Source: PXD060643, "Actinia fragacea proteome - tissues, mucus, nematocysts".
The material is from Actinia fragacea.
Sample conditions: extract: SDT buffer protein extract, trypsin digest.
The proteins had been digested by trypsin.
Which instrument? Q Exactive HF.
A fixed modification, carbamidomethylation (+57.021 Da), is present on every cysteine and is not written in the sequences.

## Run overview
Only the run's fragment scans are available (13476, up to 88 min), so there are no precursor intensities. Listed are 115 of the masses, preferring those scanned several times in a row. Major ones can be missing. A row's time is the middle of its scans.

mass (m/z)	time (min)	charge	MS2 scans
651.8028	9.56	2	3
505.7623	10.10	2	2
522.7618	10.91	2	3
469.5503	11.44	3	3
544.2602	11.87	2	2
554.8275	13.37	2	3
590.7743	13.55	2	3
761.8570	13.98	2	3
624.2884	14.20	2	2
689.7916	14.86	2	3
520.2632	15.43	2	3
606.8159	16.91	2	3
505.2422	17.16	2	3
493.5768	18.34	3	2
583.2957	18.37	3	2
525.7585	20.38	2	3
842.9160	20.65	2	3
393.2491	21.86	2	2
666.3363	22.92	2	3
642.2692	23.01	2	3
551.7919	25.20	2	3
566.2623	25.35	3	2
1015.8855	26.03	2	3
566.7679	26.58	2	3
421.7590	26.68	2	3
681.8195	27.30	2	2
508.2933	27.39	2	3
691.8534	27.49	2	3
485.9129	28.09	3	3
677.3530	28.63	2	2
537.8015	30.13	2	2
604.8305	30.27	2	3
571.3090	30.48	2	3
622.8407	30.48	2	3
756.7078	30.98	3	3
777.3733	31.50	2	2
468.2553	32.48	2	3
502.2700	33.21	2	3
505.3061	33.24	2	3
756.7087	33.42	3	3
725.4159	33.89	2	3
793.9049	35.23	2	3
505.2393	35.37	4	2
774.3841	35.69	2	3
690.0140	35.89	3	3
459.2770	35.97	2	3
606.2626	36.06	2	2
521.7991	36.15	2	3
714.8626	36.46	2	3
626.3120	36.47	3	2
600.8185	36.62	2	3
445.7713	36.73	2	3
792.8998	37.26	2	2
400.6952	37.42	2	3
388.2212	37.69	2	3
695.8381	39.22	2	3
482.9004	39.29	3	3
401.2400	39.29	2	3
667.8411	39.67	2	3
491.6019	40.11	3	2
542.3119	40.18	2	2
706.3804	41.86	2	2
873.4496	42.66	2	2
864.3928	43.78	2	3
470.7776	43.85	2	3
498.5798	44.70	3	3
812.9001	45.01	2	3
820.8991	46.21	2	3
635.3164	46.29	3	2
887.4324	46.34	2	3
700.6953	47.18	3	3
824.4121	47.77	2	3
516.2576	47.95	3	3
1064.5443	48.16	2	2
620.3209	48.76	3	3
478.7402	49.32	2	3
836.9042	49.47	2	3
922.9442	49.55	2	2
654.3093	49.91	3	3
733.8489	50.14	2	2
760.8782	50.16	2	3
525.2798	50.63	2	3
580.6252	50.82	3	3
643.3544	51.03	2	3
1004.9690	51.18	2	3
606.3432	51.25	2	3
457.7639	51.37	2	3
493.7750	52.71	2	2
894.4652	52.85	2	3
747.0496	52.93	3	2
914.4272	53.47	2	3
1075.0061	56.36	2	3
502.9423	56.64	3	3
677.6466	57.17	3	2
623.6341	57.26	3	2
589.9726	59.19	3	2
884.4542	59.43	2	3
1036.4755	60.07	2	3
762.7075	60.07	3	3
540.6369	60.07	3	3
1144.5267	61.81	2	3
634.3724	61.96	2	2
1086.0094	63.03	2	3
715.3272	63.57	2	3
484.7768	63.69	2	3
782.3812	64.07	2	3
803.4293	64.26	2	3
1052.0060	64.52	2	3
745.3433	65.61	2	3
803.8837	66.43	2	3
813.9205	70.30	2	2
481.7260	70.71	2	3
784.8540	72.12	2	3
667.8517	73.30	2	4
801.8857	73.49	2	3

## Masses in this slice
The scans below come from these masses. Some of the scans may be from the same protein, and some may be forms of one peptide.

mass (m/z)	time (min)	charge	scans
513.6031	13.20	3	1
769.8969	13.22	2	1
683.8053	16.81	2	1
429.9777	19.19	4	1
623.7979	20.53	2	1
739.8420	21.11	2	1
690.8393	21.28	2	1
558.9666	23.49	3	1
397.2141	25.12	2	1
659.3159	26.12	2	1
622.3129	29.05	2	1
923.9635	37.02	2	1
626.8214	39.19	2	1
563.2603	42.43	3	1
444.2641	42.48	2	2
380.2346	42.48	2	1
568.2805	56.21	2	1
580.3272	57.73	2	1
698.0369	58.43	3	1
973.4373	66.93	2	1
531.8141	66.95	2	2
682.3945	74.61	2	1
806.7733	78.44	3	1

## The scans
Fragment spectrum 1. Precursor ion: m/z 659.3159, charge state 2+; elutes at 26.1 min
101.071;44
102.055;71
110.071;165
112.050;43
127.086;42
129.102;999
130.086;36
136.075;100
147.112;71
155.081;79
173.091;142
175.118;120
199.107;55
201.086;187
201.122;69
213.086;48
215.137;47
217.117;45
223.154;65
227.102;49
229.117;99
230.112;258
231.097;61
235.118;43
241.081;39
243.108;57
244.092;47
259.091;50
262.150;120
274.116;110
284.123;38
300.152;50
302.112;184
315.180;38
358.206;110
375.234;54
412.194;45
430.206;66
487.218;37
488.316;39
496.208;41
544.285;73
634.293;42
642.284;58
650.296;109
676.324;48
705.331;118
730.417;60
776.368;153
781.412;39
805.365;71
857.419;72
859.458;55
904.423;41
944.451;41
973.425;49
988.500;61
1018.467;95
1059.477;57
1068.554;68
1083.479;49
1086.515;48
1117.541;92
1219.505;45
Top candidate: EAVNQAACDLAR
Confidence: confident, 99%
Source protein: Betaine--homocysteine S-methyltransferase 1-like isoform X1 (LOC116297504, A0A6P8I1E8, Actinia tenebrosa)
Annotated peaks: 201.086 -> b2, 776.368 -> y7, 173.091 -> a2, 175.118 -> y1, 705.331 -> y6, 1018.467 -> y9, 1117.541 -> y10, 102.055 -> a1, 300.152 -> b3, 101.071 -> immonium Q, 634.293 -> y5, 904.423 -> y8

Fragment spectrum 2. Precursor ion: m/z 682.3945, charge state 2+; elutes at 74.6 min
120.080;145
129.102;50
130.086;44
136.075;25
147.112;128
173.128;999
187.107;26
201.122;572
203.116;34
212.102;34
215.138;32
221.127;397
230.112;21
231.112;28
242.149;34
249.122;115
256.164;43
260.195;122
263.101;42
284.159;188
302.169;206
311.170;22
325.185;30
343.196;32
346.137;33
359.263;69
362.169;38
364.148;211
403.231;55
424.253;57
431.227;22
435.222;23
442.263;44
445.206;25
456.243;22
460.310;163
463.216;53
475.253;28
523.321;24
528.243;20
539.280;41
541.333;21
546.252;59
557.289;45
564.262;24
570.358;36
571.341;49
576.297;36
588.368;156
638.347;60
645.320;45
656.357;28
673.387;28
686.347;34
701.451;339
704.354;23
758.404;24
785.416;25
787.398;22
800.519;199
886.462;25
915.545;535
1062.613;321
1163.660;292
Top candidate: SLTFDVLQTVLK
Confidence: confident, 99%
Source protein: DELTA-actitoxin-Afr1c (A0A515MEN7, Actinia fragacea)
Annotated peaks: 173.128 -> a2, 201.122 -> b2, 915.545 -> y8, 221.127 -> internal TF-28, 701.451 -> y6, 1062.613 -> y9, 1163.660 -> y10, 364.148 -> internal TFD, 302.169 -> b3, 800.519 -> y7, 284.159 -> b3-18, 460.310 -> y4, 588.368 -> y5, 120.080 -> immonium F, 147.112 -> y1, 260.195 -> y2, 249.122 -> internal TF, 359.263 -> y3, 546.252 -> b5-18, 463.216 -> internal TFDV, 129.102 -> y1-18, 571.341 -> y5-17, 645.320 -> b6-18, 130.086 -> y1-17, 442.263 -> internal VLQT, 263.101 -> internal FD, 362.169 -> internal FDV, 570.358 -> y5-18, 242.149 -> internal LQ, 212.102 -> internal QT-18, 346.137 -> internal TFD-18, 343.196 -> internal LQT, 215.138 -> internal LT, 325.185 -> internal LQT-18, 673.387 -> p-18^2+, 475.253 -> internal FDVL, 231.112 -> internal TF-18, 886.462 -> b8-18, 758.404 -> b7-18, 564.262 -> b5, 431.227 -> b4-18, 456.243 -> internal DVLQ, 230.112 -> internal QT

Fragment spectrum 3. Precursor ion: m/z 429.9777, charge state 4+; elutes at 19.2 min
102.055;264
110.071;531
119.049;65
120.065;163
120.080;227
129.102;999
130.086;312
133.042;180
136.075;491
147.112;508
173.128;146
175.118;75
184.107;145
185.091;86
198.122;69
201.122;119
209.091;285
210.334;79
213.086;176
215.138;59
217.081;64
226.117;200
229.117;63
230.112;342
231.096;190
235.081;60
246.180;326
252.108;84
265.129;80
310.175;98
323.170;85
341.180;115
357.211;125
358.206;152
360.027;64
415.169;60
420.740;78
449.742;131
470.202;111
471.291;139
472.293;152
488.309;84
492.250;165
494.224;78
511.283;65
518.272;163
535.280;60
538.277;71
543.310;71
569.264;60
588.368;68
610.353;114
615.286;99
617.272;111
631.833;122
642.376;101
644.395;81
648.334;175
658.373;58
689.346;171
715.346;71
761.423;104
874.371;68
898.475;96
Top candidate: NKPDGGIHHICIEVK
Confidence: confident, 99%
Source protein: Methylmalonyl-CoA epimerase, mitochondrial (LOC116306131, A0A6P8J344, Actinia tenebrosa)
Annotated peaks: 129.102 -> y1-18, 110.071 -> immonium H, 147.112 -> y1, 246.180 -> y2, 130.086 -> y1-17, 102.055 -> immonium E, 226.117 -> b2-17, 133.042 -> immonium C(cam), 648.334 -> y5, 689.346 -> y12^2+, 492.250 -> y13^3+, 518.272 -> y8^2+, 449.742 -> y7^2+, 357.211 -> y3-18, 631.833 -> y11^2+, 341.180 -> internal KPD, 761.423 -> y6, 898.475 -> y7, 323.170 -> b3-17, 488.309 -> y4, 535.280 -> b10^2+, 569.264 -> b6

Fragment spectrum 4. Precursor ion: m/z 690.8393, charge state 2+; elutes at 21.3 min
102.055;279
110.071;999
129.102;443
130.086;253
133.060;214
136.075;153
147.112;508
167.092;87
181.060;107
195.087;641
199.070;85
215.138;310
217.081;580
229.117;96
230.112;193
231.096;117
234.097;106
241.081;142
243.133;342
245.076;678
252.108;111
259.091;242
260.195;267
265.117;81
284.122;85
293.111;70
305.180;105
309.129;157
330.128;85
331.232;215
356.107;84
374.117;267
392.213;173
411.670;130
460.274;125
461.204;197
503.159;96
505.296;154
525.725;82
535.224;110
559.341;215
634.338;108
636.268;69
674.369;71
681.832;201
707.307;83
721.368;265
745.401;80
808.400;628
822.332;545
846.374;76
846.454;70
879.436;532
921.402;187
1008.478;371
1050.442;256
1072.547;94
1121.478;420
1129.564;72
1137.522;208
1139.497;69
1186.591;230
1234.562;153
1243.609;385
Top candidate: HGGGPETADVEALK
Confidence: confident, 99%
Source protein: c-Myc-binding protein-like (LOC116305318, A0A6P8IUT4, Actinia tenebrosa)
Annotated peaks: 110.071 -> immonium H, 195.087 -> b2, 822.332 -> b9, 147.112 -> y1, 129.102 -> y1-18, 1121.478 -> b12, 1243.609 -> y13, 102.055 -> immonium E, 260.195 -> y2, 1050.442 -> b11, 130.086 -> y1-17, 1186.591 -> y12, 331.232 -> y3, 559.341 -> y5, 681.832 -> p-18^2+, 461.204 -> b10^2+, 921.402 -> b10, 309.129 -> b4, 1234.562 -> b13, 411.670 -> b9^2+, 460.274 -> y4, 231.096 -> internal ET, 252.108 -> b3, 535.224 -> b6, 234.097 -> b3-18, 229.117 -> internal VE, 1072.547 -> y10, 167.092 -> a2, 284.122 -> internal GPE, 707.307 -> b8, 525.725 -> b11^2+, 745.401 -> y7, 1129.564 -> y11, 674.369 -> y6, 846.454 -> y8, 636.268 -> b7

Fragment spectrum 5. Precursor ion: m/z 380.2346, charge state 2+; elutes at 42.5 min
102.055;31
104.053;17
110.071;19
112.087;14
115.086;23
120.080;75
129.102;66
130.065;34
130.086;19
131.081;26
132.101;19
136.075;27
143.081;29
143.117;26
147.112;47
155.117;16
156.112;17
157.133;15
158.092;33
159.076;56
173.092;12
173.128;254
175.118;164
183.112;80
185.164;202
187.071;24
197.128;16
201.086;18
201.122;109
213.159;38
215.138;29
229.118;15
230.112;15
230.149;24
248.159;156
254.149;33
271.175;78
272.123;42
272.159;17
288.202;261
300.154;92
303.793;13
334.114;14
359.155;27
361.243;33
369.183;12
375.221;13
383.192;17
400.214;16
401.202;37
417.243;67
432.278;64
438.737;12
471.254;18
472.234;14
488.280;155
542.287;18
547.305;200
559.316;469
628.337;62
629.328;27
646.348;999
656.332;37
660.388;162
Top candidate: VLDALTK
Confidence: confident, 99%
Source protein: c-Myc-binding protein-like (LOC116305318, A0A6P8IUT4, Actinia tenebrosa)
Annotated peaks: 185.164 -> a2, 547.305 -> y5, 660.388 -> y6, 248.159 -> y2, 129.102 -> y1-18, 432.278 -> y4, 147.112 -> y1, 213.159 -> b2, 361.243 -> y3, 230.149 -> y2-18, 130.086 -> y1-17

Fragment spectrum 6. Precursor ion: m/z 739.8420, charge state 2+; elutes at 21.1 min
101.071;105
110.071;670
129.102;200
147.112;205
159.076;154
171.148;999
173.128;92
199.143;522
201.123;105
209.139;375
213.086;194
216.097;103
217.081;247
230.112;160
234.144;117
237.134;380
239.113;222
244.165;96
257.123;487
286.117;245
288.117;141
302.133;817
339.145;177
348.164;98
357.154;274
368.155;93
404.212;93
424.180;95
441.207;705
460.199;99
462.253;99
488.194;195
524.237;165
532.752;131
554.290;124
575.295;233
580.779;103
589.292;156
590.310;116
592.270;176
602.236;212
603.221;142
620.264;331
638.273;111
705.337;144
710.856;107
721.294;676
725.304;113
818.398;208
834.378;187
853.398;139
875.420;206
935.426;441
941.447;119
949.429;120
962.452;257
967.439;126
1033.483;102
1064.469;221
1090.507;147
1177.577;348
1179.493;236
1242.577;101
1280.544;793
Top candidate: VVTDETEDQDLSK
Confidence: fairly confident, 90%
Source protein: RNA helicase (LOC116302716, A0A6P8IMB1, Actinia tenebrosa)
Annotated peaks: 171.148 -> a2, 1280.544 -> y11, 199.143 -> b2, 935.426 -> y8, 1179.493 -> y10, 1064.469 -> y9, 147.112 -> y1, 129.102 -> y1-18, 834.378 -> y7, 705.337 -> y6, 234.144 -> y2, 590.310 -> y5, 101.071 -> immonium Q, 462.253 -> y4

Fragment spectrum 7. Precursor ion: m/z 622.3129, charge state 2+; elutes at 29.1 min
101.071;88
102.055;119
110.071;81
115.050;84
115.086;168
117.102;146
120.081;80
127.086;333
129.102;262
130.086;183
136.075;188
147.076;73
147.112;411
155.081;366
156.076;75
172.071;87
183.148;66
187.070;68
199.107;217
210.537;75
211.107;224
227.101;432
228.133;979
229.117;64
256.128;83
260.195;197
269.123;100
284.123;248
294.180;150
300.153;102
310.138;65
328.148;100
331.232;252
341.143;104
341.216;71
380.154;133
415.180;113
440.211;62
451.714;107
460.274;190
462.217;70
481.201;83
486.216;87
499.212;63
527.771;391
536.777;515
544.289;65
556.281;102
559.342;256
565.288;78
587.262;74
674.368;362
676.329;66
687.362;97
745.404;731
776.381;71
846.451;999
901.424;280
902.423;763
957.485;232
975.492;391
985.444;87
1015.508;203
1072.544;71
Compared with scan 4, the neutral mass is about 137.05 Da lighter. The peaks in common include scan 4's y2, y3, y4, y5, y6, y7, y8 and y10. Moved by the same mass: scan 4's b4 to 172.071 (b3 here), b7 to 499.212 (b6 here).
Top candidate: GGGPETADVEALK
Confidence: confident, 99%
Source protein: c-Myc-binding protein-like (LOC116305318, A0A6P8IUT4, Actinia tenebrosa)
Annotated peaks: 846.451 -> y8, 745.404 -> y7, 536.777 -> y10^2+, 227.101 -> internal PE, 147.112 -> y1, 527.771 -> y10-18^2+, 975.492 -> y9, 155.081 -> internal GP, 674.368 -> y6, 127.086 -> internal GP-28, 129.102 -> y1-18, 559.342 -> y5, 331.232 -> y3, 284.123 -> internal GPE, 957.485 -> y9-18, 211.107 -> internal VE-18, 199.107 -> internal PE-28, 260.195 -> y2, 460.274 -> y4, 130.086 -> y1-17, 380.154 -> b5-18, 102.055 -> immonium E, 415.180 -> internal ADVE, 341.143 -> internal GGPE, 556.281 -> y11-18^2+, 300.153 -> internal VEA, 269.123 -> b4, 328.148 -> internal PET, 172.071 -> b3, 115.050 -> b2, 481.201 -> b6-18, 565.288 -> y11^2+, 1072.544 -> y10, 187.070 -> internal AD, 310.138 -> internal PET-18, 229.117 -> internal VE, 499.212 -> b6

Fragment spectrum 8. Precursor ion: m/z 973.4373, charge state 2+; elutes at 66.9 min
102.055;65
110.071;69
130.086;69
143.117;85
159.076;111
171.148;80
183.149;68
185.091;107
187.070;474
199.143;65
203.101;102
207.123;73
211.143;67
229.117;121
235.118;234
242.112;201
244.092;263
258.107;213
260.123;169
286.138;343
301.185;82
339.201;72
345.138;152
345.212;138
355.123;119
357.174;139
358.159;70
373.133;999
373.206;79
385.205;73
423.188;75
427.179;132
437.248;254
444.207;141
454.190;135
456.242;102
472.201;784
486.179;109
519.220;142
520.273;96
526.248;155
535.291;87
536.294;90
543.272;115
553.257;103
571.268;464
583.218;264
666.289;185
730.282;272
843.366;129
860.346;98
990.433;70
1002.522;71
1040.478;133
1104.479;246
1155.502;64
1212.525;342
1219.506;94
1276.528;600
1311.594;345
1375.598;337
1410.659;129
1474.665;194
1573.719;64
Top candidate: DAGEVVVGDGGFLFCM[+15.9949]EK
Confidence: confident, 99%
Source protein: Betaine--homocysteine S-methyltransferase 1-like isoform X1 (LOC116297504, A0A6P8I1E8, Actinia tenebrosa)
Annotated peaks: 373.133 -> b4, 472.201 -> b5, 1276.528 -> y11, 187.070 -> b2, 571.268 -> b6, 1311.594 -> y12-64, 286.138 -> internal GEV, 1212.525 -> y11-64, 1375.598 -> y12, 730.282 -> y5, 583.218 -> y4, 244.092 -> b3, 1104.479 -> y9, 258.107 -> internal AGE, 1474.665 -> y13, 666.289 -> y5-64, 345.138 -> a4, 519.220 -> y4-64, 444.207 -> a5, 357.174 -> internal AGEV, 454.190 -> b5-18, 1040.478 -> y9-64, 1410.659 -> y13-64, 843.366 -> y6, 229.117 -> internal EV, 355.123 -> b4-18, 543.272 -> a6, 159.076 -> a2, 553.257 -> b6-18, 1219.506 -> y10, 171.148 -> internal VV-28, 423.188 -> y3, 385.205 -> internal GEVV, 990.433 -> y7, 130.086 -> y1-17, 199.143 -> internal VV, 102.055 -> immonium E, 1155.502 -> y10-64, 1573.719 -> y14

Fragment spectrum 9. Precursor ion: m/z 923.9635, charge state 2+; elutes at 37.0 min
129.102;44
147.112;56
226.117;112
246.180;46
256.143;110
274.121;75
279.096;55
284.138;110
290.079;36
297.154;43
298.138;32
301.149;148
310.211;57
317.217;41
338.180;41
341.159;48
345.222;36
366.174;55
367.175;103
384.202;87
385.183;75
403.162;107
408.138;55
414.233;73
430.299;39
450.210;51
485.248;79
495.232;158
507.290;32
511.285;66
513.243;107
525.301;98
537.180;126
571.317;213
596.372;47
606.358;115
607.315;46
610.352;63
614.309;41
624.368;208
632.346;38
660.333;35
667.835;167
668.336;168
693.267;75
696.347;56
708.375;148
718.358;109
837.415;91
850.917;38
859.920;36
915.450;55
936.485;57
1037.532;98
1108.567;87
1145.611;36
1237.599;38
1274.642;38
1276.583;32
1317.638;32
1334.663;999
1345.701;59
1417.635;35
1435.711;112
Top candidate: AGPWTPEATVEHPEAVR
Confidence: confident, 99%
Source protein: a variant or close relative of Betaine--homocysteine S-methyltransferase 1-like isoform X1 (LOC116297504, A0A6P8I1E8, Actinia tenebrosa)
Annotated peaks: 1334.663 -> y12, 571.317 -> y5, 668.336 -> y12^2+ M+1, 667.835 -> y12^2+, 495.232 -> b5-18, 708.375 -> y6, 226.117 -> b3, 1435.711 -> y13, 256.143 -> internal PW-28, 284.138 -> internal PW, 718.358 -> y13^2+, 513.243 -> b5, 367.175 -> internal PWT-18, 1037.532 -> y9, 837.415 -> y7, 1108.567 -> y10, 485.248 -> a5, 385.183 -> internal PWT, 936.485 -> y8, 366.174 -> internal VEH, 341.159 -> internal GPW, 850.917 -> y15-18^2+, 345.222 -> y3, 859.920 -> y15^2+, 298.138 -> internal PEA, 1276.583 -> b12, 1317.638 -> y12-17

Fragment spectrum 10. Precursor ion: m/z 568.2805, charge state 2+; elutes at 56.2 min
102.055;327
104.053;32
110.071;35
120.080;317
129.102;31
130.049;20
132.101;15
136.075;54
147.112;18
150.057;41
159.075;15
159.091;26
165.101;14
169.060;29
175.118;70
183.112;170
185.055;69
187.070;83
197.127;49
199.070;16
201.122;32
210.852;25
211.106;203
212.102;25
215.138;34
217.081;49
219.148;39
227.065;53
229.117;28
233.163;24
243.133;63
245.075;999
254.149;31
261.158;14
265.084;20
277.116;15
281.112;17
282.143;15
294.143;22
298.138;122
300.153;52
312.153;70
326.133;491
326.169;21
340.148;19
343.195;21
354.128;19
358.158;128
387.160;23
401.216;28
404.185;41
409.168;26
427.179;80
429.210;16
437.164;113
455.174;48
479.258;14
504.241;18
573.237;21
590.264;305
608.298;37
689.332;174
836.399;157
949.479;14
Top candidate: EGLFVWNDR
Confidence: confident, 99%
Source protein: Uncharacterized protein LOC116296722 (LOC116296722, A0A6P8HZ03, Actinia tenebrosa)
Annotated peaks: 102.055 -> a1, 120.080 -> immonium F, 590.264 -> y4, 689.332 -> y5, 836.399 -> y6, 187.070 -> b2, 175.118 -> y1, 300.153 -> b3, 404.185 -> y3, 169.060 -> b2-18, 159.091 -> immonium W, 387.160 -> y3-17, 573.237 -> y4-17, 429.210 -> b4-18, 282.143 -> b3-18, 159.075 -> a2, 949.479 -> y7

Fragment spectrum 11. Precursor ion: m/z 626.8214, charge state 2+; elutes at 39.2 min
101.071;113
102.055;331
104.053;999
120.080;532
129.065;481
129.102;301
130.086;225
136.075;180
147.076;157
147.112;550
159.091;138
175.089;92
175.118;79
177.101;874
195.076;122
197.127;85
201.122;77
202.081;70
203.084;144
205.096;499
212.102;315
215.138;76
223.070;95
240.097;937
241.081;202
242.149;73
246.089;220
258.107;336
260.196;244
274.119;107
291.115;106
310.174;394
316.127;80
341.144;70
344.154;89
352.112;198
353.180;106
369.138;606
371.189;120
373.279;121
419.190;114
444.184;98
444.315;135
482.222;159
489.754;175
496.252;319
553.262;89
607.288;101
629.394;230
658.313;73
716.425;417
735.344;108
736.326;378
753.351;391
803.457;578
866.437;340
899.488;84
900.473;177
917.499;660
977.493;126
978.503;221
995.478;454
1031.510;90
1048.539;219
Top candidate: GFMNSSGKAILQ
Confidence: confident, 99%
Source protein: DELTA-actitoxin-Afr1c (A0A515MEN7, Actinia fragacea)
Annotated peaks: 104.053 -> immonium M, 177.101 -> a2, 917.499 -> y9, 803.457 -> y8, 120.080 -> immonium F, 205.096 -> b2, 129.065 -> y1-18, 716.425 -> y7, 629.394 -> y6, 1048.539 -> y10, 900.473 -> y9-17, 147.076 -> y1, 101.071 -> immonium Q, 1031.510 -> y10-17, 899.488 -> y9-18, 242.149 -> y2-18

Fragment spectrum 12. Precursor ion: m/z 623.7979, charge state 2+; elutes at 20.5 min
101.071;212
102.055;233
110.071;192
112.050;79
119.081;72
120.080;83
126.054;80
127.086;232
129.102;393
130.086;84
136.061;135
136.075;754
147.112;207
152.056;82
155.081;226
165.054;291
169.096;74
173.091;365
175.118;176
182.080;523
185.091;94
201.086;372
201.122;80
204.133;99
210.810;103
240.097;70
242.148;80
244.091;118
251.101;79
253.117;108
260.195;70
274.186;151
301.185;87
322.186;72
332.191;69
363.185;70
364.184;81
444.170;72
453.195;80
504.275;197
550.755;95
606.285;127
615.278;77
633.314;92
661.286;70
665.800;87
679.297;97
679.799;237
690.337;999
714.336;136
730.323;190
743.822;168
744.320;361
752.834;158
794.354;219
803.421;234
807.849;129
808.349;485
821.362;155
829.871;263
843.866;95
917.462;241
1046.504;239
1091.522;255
Top candidate: AEENLGETEVR
Confidence: confident, 99%
Source protein: 26S proteasome non-ATPase regulatory subunit 6 (LOC116298743, A0A6P8I749, Actinia tenebrosa)
Annotated peaks: 690.337 -> y6, 201.086 -> b2, 173.091 -> a2, 917.462 -> y8, 1046.504 -> y9, 803.421 -> y7, 102.055 -> immonium E, 504.275 -> y4, 175.118 -> y1, 274.186 -> y2, 633.314 -> y5, 615.278 -> p-17^2+, 444.170 -> b4

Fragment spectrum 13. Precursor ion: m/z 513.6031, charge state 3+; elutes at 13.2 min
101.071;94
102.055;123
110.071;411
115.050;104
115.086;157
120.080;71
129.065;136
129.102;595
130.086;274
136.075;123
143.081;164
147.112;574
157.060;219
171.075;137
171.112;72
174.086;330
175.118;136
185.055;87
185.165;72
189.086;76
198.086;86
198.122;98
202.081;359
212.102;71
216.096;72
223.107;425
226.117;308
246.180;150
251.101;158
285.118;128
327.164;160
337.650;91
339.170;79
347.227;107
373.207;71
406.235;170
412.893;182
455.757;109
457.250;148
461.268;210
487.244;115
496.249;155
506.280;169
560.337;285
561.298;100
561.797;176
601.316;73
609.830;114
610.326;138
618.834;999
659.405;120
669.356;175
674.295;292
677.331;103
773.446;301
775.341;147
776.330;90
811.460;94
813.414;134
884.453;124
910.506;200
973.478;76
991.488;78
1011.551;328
Top candidate: NSTPQTHNVVNTVK
Confidence: confident, 99%
Source protein: Pyruvate dehydrogenase E1 component subunit beta (LOC116303270, A0A6P8IP33, Actinia tenebrosa)
Annotated peaks: 618.834 -> y11^2+, 129.102 -> y1-18, 147.112 -> y1, 110.071 -> immonium H, 202.081 -> b2, 174.086 -> a2, 1011.551 -> y9, 226.117 -> internal PQ, 773.446 -> y7, 560.337 -> y5, 130.086 -> y1-17, 461.268 -> y4, 910.506 -> y8, 412.893 -> y11^3+, 561.797 -> y10-17^2+, 669.356 -> y12^2+, 506.280 -> y9^2+, 327.164 -> internal TPQ, 246.180 -> y2, 610.326 -> y11-17^2+, 171.075 -> internal ST-18, 285.118 -> b3-18, 659.405 -> y6, 609.830 -> y11-18^2+, 455.757 -> y8^2+, 347.227 -> y3, 677.331 -> internal PQTHNV, 561.298 -> y10-18^2+, 198.122 -> internal PQ-28, 101.071 -> immonium Q, 185.055 -> b2-17, 198.086 -> internal NT-18, 189.086 -> internal ST, 216.096 -> internal NT

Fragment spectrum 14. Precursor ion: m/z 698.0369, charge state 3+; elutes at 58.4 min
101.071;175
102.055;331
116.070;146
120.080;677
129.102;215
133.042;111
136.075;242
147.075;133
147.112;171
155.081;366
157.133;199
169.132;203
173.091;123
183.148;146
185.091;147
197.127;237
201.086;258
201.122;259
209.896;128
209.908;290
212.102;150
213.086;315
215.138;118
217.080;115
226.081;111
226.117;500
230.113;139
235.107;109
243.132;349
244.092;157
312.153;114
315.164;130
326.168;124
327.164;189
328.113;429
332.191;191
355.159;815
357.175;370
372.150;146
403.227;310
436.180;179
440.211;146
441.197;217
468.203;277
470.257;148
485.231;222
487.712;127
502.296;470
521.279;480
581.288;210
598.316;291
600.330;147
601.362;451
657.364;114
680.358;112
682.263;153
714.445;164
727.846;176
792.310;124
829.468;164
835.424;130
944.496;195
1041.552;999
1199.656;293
Top candidate: QNELLVPGAEPDDIVVANAK
Confidence: confident, 99%
Source protein: Protein phosphatase 1 regulatory subunit 12B-like (LOC116303721, A0A6P8IQ22, Actinia tenebrosa)
Annotated peaks: 1041.552 -> y10, 355.159 -> internal PGAE, 226.117 -> internal PGA, 521.279 -> y10^2+, 502.296 -> y5, 601.362 -> y6, 328.113 -> internal PDD, 357.175 -> internal NEL, 102.055 -> immonium E, 403.227 -> y4, 598.316 -> b5, 468.203 -> b4-17, 201.122 -> y2-17, 485.231 -> b4, 441.197 -> internal PDDI, 129.102 -> y1-18, 581.288 -> b5-17, 944.496 -> y9, 332.191 -> y3, 101.071 -> a1, 147.112 -> y1, 714.445 -> y7, 829.468 -> y8, 470.257 -> internal NELL, 372.150 -> b3, 315.164 -> y3-17, 680.358 -> b6-17, 226.081 -> b2-17

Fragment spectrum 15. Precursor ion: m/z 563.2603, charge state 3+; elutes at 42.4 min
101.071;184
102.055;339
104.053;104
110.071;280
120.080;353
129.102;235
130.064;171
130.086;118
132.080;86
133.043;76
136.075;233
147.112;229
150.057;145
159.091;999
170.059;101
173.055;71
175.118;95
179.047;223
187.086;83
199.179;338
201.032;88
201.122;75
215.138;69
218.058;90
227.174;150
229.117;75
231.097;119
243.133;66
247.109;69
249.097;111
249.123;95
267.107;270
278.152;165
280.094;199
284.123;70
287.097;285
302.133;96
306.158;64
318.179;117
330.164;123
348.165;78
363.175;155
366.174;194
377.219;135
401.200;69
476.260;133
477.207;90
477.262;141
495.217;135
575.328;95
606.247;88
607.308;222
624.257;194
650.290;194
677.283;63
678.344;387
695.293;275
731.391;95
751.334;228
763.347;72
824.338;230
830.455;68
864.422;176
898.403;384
Top candidate: EHVEEAEWATEVMK
Confidence: confident, 99%
Source protein: Betaine--homocysteine S-methyltransferase 1-like isoform X1 (LOC116297504, A0A6P8I1E8, Actinia tenebrosa)
Annotated peaks: 159.091 -> immonium W, 678.344 -> y6, 102.055 -> a1, 110.071 -> immonium H, 695.293 -> b6, 267.107 -> b2, 129.102 -> y1-18, 824.338 -> b7, 147.112 -> y1, 607.308 -> y5, 624.257 -> b5, 366.174 -> b3, 864.422 -> y7, 278.152 -> y2, 495.217 -> b4, 377.219 -> y3, 330.164 -> internal TEV, 231.097 -> internal TE, 130.086 -> y1-17, 249.097 -> b2-18, 104.053 -> immonium M, 302.133 -> internal ATE, 477.207 -> b4-18, 606.247 -> b5-18, 348.165 -> b3-18, 201.122 -> internal VE-28, 229.117 -> internal VE, 284.123 -> internal ATE-18, 401.200 -> internal ATEV, 677.283 -> b6-18

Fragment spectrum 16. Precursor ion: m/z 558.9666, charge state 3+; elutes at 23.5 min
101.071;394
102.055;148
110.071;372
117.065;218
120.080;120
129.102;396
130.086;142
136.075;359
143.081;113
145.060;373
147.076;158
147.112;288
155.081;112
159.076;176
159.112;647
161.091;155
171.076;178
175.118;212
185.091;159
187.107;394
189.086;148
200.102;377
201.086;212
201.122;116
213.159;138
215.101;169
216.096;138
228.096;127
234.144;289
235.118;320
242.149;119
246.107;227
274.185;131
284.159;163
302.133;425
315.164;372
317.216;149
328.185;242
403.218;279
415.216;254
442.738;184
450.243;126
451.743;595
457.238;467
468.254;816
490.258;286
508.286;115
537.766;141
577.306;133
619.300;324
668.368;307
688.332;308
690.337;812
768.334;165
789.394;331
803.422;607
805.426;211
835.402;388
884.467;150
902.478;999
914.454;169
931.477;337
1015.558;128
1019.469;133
Top candidate: SGTSDVILPHTVPHSK
Confidence: confident, 99%
Source protein: DELTA-actitoxin-Afr1c (A0A515MEN7, Actinia fragacea)
Annotated peaks: 902.478 -> y8, 468.254 -> y4, 451.743 -> y8^2+, 302.133 -> internal SDV, 129.102 -> y1-18, 145.060 -> b2, 110.071 -> immonium H, 668.368 -> y6, 234.144 -> y2, 147.112 -> y1, 403.218 -> y7^2+, 415.216 -> internal SDVI, 328.185 -> internal DVI, 246.107 -> b3, 117.065 -> a2, 805.426 -> y7, 442.738 -> y8-18^2+, 884.467 -> y8-18, 130.086 -> y1-17, 1015.558 -> y9, 228.096 -> b3-18, 450.243 -> y4-18, 508.286 -> y9^2+

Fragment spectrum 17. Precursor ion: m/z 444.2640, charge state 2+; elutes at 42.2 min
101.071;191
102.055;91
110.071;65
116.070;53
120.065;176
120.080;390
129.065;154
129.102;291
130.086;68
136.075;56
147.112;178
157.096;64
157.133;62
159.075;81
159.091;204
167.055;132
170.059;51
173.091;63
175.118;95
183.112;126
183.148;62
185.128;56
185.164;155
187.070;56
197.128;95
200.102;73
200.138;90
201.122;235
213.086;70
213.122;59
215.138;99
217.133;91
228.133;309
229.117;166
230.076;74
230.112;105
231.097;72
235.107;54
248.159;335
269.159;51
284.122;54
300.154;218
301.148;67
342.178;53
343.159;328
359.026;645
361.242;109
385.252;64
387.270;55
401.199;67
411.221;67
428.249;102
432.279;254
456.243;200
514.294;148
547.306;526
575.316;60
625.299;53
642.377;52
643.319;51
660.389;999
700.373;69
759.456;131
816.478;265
Relative to scan 5, this peptide measures about 128.06 Da heavier. The peaks in common include scan 5's y1, y2, y3, y4, y5 and y6.
Top candidate: AGVLDALTK
Confidence: confident, 99%
Source protein: c-Myc-binding protein-like (LOC116305318, A0A6P8IUT4, Actinia tenebrosa)
Annotated peaks: 660.389 -> y6, 547.306 -> y5, 248.159 -> y2, 228.133 -> b3, 129.102 -> y1-18, 816.478 -> y8, 432.279 -> y4, 201.122 -> internal LD-28, 300.154 -> internal LDA, 456.243 -> b5, 101.071 -> a2, 147.112 -> y1, 229.117 -> internal LD, 129.065 -> b2, 759.456 -> y7, 361.242 -> y3, 428.249 -> a5, 215.138 -> internal LT, 197.128 -> internal LT-18, 200.138 -> a3, 159.075 -> internal DA-28, 130.086 -> y1-17, 401.199 -> internal DALT, 157.096 -> internal GV, 157.133 -> internal AL-28, 185.128 -> internal AL, 187.070 -> internal DA, 642.377 -> y6-18

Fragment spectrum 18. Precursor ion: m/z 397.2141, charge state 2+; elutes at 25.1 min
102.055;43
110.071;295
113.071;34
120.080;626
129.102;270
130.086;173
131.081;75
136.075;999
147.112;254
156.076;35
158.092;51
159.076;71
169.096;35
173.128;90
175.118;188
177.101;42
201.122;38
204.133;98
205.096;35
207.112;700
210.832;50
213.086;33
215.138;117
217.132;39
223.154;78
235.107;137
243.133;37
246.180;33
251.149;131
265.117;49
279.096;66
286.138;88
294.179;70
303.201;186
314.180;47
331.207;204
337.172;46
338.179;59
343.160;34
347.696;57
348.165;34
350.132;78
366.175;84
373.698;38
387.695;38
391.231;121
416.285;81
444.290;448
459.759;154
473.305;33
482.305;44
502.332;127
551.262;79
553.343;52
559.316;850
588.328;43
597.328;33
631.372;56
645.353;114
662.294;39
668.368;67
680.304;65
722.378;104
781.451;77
Top candidate: AYDLGVR
Confidence: confident, 98%
Source protein: Betaine--homocysteine S-methyltransferase 1-like isoform X1 (LOC116297504, A0A6P8I1E8, Actinia tenebrosa)
Annotated peaks: 136.075 -> immonium Y, 559.316 -> y5, 207.112 -> a2, 444.290 -> y4, 331.207 -> y3, 175.118 -> y1, 235.107 -> b2, 722.378 -> y6, 286.138 -> internal DLG, 350.132 -> b3, 279.096 -> internal YD, 158.092 -> y1-17, 314.180 -> y3-17

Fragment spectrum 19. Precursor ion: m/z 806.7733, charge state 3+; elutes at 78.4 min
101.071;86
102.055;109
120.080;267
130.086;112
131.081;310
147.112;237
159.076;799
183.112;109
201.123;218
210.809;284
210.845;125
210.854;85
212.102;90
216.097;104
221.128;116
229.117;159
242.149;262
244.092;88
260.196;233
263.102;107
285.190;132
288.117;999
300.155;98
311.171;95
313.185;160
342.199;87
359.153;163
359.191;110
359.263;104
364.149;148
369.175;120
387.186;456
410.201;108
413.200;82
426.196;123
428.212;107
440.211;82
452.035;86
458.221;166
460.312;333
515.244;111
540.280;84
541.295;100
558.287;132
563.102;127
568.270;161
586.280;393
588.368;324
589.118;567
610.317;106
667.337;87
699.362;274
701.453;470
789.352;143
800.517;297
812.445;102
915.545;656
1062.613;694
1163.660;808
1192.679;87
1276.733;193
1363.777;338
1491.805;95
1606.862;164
Against scan 2, the neutral mass is about 1054.52 Da heavier. Shared peaks include that scan's y3, y4, y5, y6, y7, y8, y9 and y10.
Top candidate: SAEVAGAIIDGASLTFDVLQTVLK
Confidence: confident, 99%
Source protein: DELTA-actitoxin-Afr1c (A0A515MEN7, Actinia fragacea)
Annotated peaks: 288.117 -> b3, 1163.660 -> y10, 159.076 -> b2, 1062.613 -> y9, 915.545 -> y8, 701.453 -> y6, 387.186 -> b4, 586.280 -> b7, 1363.777 -> y12, 460.312 -> y4, 588.368 -> y5, 131.081 -> a2, 800.517 -> y7, 699.362 -> b8, 120.080 -> immonium F, 242.149 -> internal LQ, 147.112 -> y1, 260.196 -> y2, 201.123 -> internal SL, 1276.733 -> y11, 458.221 -> b5, 1606.862 -> y15, 568.270 -> b7-18, 313.185 -> internal AGAI, 229.117 -> internal EV, 364.149 -> internal TFD, 558.287 -> a7, 369.175 -> b4-18, 130.086 -> y1-17, 515.244 -> b6, 359.191 -> a4, 102.055 -> immonium E, 183.112 -> internal SL-18, 263.102 -> internal FD, 216.097 -> internal GAS, 359.263 -> y3, 812.445 -> b9, 300.155 -> internal AEV, 244.092 -> internal DGA, 342.199 -> internal IID, 101.071 -> immonium Q, 440.211 -> b5-18

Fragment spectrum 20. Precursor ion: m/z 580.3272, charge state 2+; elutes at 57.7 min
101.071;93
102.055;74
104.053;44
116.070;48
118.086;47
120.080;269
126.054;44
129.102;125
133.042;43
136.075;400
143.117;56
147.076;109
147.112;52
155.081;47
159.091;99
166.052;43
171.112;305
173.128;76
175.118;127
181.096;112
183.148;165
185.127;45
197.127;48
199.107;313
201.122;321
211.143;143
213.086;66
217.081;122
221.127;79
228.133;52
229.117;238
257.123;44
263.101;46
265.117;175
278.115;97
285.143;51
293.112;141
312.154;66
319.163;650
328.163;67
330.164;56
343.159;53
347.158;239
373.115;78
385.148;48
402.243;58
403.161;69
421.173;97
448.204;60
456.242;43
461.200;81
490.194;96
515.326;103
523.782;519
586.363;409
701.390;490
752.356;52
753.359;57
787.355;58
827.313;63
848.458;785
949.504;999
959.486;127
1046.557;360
Top candidate: IPTFDALNLR
Confidence: confident, 99%
Source protein: RNA helicase (LOC116302716, A0A6P8IMB1, Actinia tenebrosa)
Annotated peaks: 949.504 -> y8, 848.458 -> y7, 523.782 -> y9^2+, 701.390 -> y6, 586.363 -> y5, 1046.557 -> y9, 199.107 -> internal PT, 171.112 -> internal PT-28, 120.080 -> immonium F, 183.148 -> a2, 211.143 -> b2, 175.118 -> y1, 181.096 -> internal PT-18, 515.326 -> y4, 461.200 -> internal PTFD, 402.243 -> y3, 228.133 -> internal LN, 263.101 -> internal FD, 185.127 -> internal AL

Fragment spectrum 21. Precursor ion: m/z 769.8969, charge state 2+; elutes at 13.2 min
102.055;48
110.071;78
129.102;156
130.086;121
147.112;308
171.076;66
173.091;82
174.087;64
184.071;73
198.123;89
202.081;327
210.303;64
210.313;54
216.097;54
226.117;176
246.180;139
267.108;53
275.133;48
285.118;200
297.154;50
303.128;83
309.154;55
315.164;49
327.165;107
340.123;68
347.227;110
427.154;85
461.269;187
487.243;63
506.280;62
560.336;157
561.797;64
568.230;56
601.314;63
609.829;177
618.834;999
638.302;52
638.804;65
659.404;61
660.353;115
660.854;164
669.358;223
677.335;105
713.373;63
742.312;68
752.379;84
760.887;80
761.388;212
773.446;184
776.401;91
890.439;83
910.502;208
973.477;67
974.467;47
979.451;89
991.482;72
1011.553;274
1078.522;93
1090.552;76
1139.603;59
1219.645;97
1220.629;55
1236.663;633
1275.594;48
Same neutral mass as scan 13, at another charge and at about the same time. Recurring here: that scan's y5, y6, y7, y8, y9, y9^2+, y11^2+ and y12^2+.
Top candidate: NSTPQTHNVVNTVK
Confidence: confident, 99%
Source protein: Pyruvate dehydrogenase E1 component subunit beta (LOC116303270, A0A6P8IP33, Actinia tenebrosa)
Annotated peaks: 618.834 -> y11^2+, 1236.663 -> y11, 202.081 -> b2, 147.112 -> y1, 1011.553 -> y9, 669.358 -> y12^2+, 761.388 -> p-17^2+, 910.502 -> y8, 285.118 -> b3-18, 461.269 -> y4, 773.446 -> y7, 609.829 -> y11-18^2+, 226.117 -> internal PQ, 660.854 -> y12-18^2+ M+1, 560.336 -> y5, 129.102 -> y1-18, 246.180 -> y2, 130.086 -> y1-17, 660.353 -> y12-18^2+, 347.227 -> y3, 327.165 -> internal TPQ, 677.335 -> internal PQTHNV, 1219.645 -> y11-17, 1078.522 -> b10, 979.451 -> b9, 198.123 -> internal PQ-28, 303.128 -> b3, 760.887 -> p-18^2+, 110.071 -> immonium H, 184.071 -> b2-18, 638.804 -> b12-18^2+ M+1, 561.797 -> y10-17^2+, 174.087 -> a2, 506.280 -> y9^2+, 659.404 -> y6, 1139.603 -> y10, 309.154 -> internal TPQ-18, 216.097 -> internal NT, 638.302 -> b12-18^2+, 297.154 -> internal VNT-18, 315.164 -> internal VNT, 275.133 -> a3, 1275.594 -> b12-18

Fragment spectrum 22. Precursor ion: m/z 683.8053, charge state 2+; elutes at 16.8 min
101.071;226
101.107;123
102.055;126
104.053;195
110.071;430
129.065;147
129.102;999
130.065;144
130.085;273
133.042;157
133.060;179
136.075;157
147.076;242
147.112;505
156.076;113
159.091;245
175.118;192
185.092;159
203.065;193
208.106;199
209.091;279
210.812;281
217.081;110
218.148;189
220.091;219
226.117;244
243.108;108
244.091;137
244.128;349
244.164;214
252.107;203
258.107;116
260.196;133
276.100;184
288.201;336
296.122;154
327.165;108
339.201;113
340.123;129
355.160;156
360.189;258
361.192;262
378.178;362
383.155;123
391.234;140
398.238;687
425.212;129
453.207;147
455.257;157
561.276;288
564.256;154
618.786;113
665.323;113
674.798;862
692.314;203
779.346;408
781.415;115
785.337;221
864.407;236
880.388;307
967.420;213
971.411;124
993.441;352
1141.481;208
Top candidate: QPSSSTSGAWCAK
Confidence: confident, 99%
Source protein: Uncharacterized protein LOC116296722 (LOC116296722, A0A6P8HZ03, Actinia tenebrosa)
Annotated peaks: 129.102 -> y1-18, 674.798 -> p-18^2+, 147.112 -> y1, 779.346 -> y7, 378.178 -> y3, 880.388 -> y8, 209.091 -> b2-17, 130.085 -> y1-17, 159.091 -> immonium W, 226.117 -> b2, 101.071 -> a1, 785.337 -> b9-18, 967.420 -> y9, 1141.481 -> y11, 692.314 -> y6, 208.106 -> b2-18, 218.148 -> y2, 133.042 -> immonium C(cam), 296.122 -> b3-17, 564.256 -> y4, 971.411 -> b10-18, 101.107 -> immonium K, 383.155 -> b4-17

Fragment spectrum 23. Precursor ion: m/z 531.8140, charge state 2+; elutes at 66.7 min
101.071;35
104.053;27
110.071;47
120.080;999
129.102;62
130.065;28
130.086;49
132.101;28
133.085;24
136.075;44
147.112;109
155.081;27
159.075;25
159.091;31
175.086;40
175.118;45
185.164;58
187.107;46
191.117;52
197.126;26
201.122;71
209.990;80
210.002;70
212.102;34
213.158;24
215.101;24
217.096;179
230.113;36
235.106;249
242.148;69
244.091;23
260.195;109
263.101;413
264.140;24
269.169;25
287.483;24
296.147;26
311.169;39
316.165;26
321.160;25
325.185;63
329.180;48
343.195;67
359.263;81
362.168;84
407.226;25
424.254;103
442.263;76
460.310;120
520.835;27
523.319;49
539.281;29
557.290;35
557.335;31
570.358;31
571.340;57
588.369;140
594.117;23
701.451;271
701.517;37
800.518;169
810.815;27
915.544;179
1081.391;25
Against scan 2, this peptide measures about 301.16 Da lighter. Shared peaks include that scan's y1, y2, y3, y4, y5, y6, y7 and y8. Shifted by that mass: that scan's b5 to 263.101 (b2 here).
Top candidate: FDVLQTVLK
Confidence: confident, 99%
Source protein: DELTA-actitoxin-Afr1c (A0A515MEN7, Actinia fragacea)
Annotated peaks: 120.080 -> immonium F, 263.101 -> b2, 701.451 -> y6, 235.106 -> a2, 915.544 -> y8, 800.518 -> y7, 588.369 -> y5, 460.310 -> y4, 147.112 -> y1, 260.195 -> y2, 362.168 -> b3, 359.263 -> y3, 442.263 -> internal VLQT, 201.122 -> internal TV, 242.148 -> internal LQ, 343.195 -> internal LQT, 325.185 -> internal LQT-18, 129.102 -> y1-18, 185.164 -> internal VL-28, 571.340 -> y5-17, 130.086 -> y1-17, 329.180 -> internal QTV, 187.107 -> internal DV-28, 311.169 -> internal QTV-18, 230.113 -> internal QT, 101.071 -> immonium Q, 212.102 -> internal QT-18, 570.358 -> y5-18, 215.101 -> internal DV, 213.158 -> internal VL

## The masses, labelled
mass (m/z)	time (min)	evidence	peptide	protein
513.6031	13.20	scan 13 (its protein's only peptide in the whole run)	NSTPQTHNVVNTVK	Pyruvate dehydrogenase E1 component subunit beta (A0A6P8IP33) (rests on one peptide)
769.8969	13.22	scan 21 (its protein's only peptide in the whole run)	NSTPQTHNVVNTVK	Pyruvate dehydrogenase E1 component subunit beta (A0A6P8IP33) (rests on one peptide)
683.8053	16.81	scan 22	QPSSSTSGAWCAK	Uncharacterized protein LOC116296722 (A0A6P8HZ03)
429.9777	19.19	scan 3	NKPDGGIHHICIEVK	Methylmalonyl-CoA epimerase, mitochondrial (A0A6P8J344)
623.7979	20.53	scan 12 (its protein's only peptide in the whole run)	AEENLGETEVR	26S proteasome non-ATPase regulatory subunit 6 (A0A6P8I749) (rests on one peptide)
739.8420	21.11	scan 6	VVTDETEDQDLSK	RNA helicase (A0A6P8IMB1)
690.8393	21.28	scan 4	HGGGPETADVEALK	c-Myc-binding protein-like (A0A6P8IUT4)
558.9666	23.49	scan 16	SGTSDVILPHTVPHSK	DELTA-actitoxin-Afr1c (A0A515MEN7)
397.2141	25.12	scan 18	AYDLGVR	Betaine--homocysteine S-methyltransferase 1-like isoform X1 (A0A6P8I1E8)
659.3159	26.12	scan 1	EAVNQAACDLAR	Betaine--homocysteine S-methyltransferase 1-like isoform X1 (A0A6P8I1E8)
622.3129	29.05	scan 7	GGGPETADVEALK	c-Myc-binding protein-like (A0A6P8IUT4)
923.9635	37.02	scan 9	AGPWTPEATVEHPEAVR	a variant or close relative of Betaine--homocysteine S-methyltransferase 1-like isoform X1 (A0A6P8I1E8)
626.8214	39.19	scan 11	GFMNSSGKAILQ	DELTA-actitoxin-Afr1c (A0A515MEN7)
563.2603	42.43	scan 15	EHVEEAEWATEVMK	Betaine--homocysteine S-methyltransferase 1-like isoform X1 (A0A6P8I1E8)
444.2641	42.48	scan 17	AGVLDALTK	c-Myc-binding protein-like (A0A6P8IUT4)
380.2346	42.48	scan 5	VLDALTK	c-Myc-binding protein-like (A0A6P8IUT4)
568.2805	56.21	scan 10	EGLFVWNDR	Uncharacterized protein LOC116296722 (A0A6P8HZ03)
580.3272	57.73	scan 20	IPTFDALNLR	RNA helicase (A0A6P8IMB1)
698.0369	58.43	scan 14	QNELLVPGAEPDDIVVANAK	Protein phosphatase 1 regulatory subunit 12B-like (A0A6P8IQ22)
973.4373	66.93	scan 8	DAGEVVVGDGGFLFCM[+15.9949]EK	Betaine--homocysteine S-methyltransferase 1-like isoform X1 (A0A6P8I1E8)
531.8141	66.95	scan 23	FDVLQTVLK	DELTA-actitoxin-Afr1c (A0A515MEN7)
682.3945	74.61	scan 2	SLTFDVLQTVLK	DELTA-actitoxin-Afr1c (A0A515MEN7)
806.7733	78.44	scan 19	SAEVAGAIIDGASLTFDVLQTVLK	DELTA-actitoxin-Afr1c (A0A515MEN7)

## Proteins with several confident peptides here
- Scans 1, 8, 9, 15 and 18: 5 peptides of Betaine--homocysteine S-methyltransferase 1-like isoform X1 (LOC116297504, A0A6P8I1E8, Actinia tenebrosa) or of its close relatives.
- Scans 2, 11, 16, 19 and 23: 5 peptides of DELTA-actitoxin-Afr1c (A0A515MEN7, Actinia fragacea). These scans cover residues 1-24, 54-69 and 162-173 of its 179 residues.
- Scans 4, 5, 7 and 17: 4 peptides of c-Myc-binding protein-like (LOC116305318, A0A6P8IUT4, Actinia tenebrosa). These scans cover residues 22-30 and 54-67 of its 104 residues.
- Scans 6 and 20: 2 peptides of RNA helicase (LOC116302716, A0A6P8IMB1, Actinia tenebrosa). These scans cover residues 10-22 and 34-43 of its 408 residues.
- Scans 10 and 22: 2 peptides of Uncharacterized protein LOC116296722 (LOC116296722, A0A6P8HZ03, Actinia tenebrosa). These scans cover residues 384-392 and 486-498 of its 2756 residues.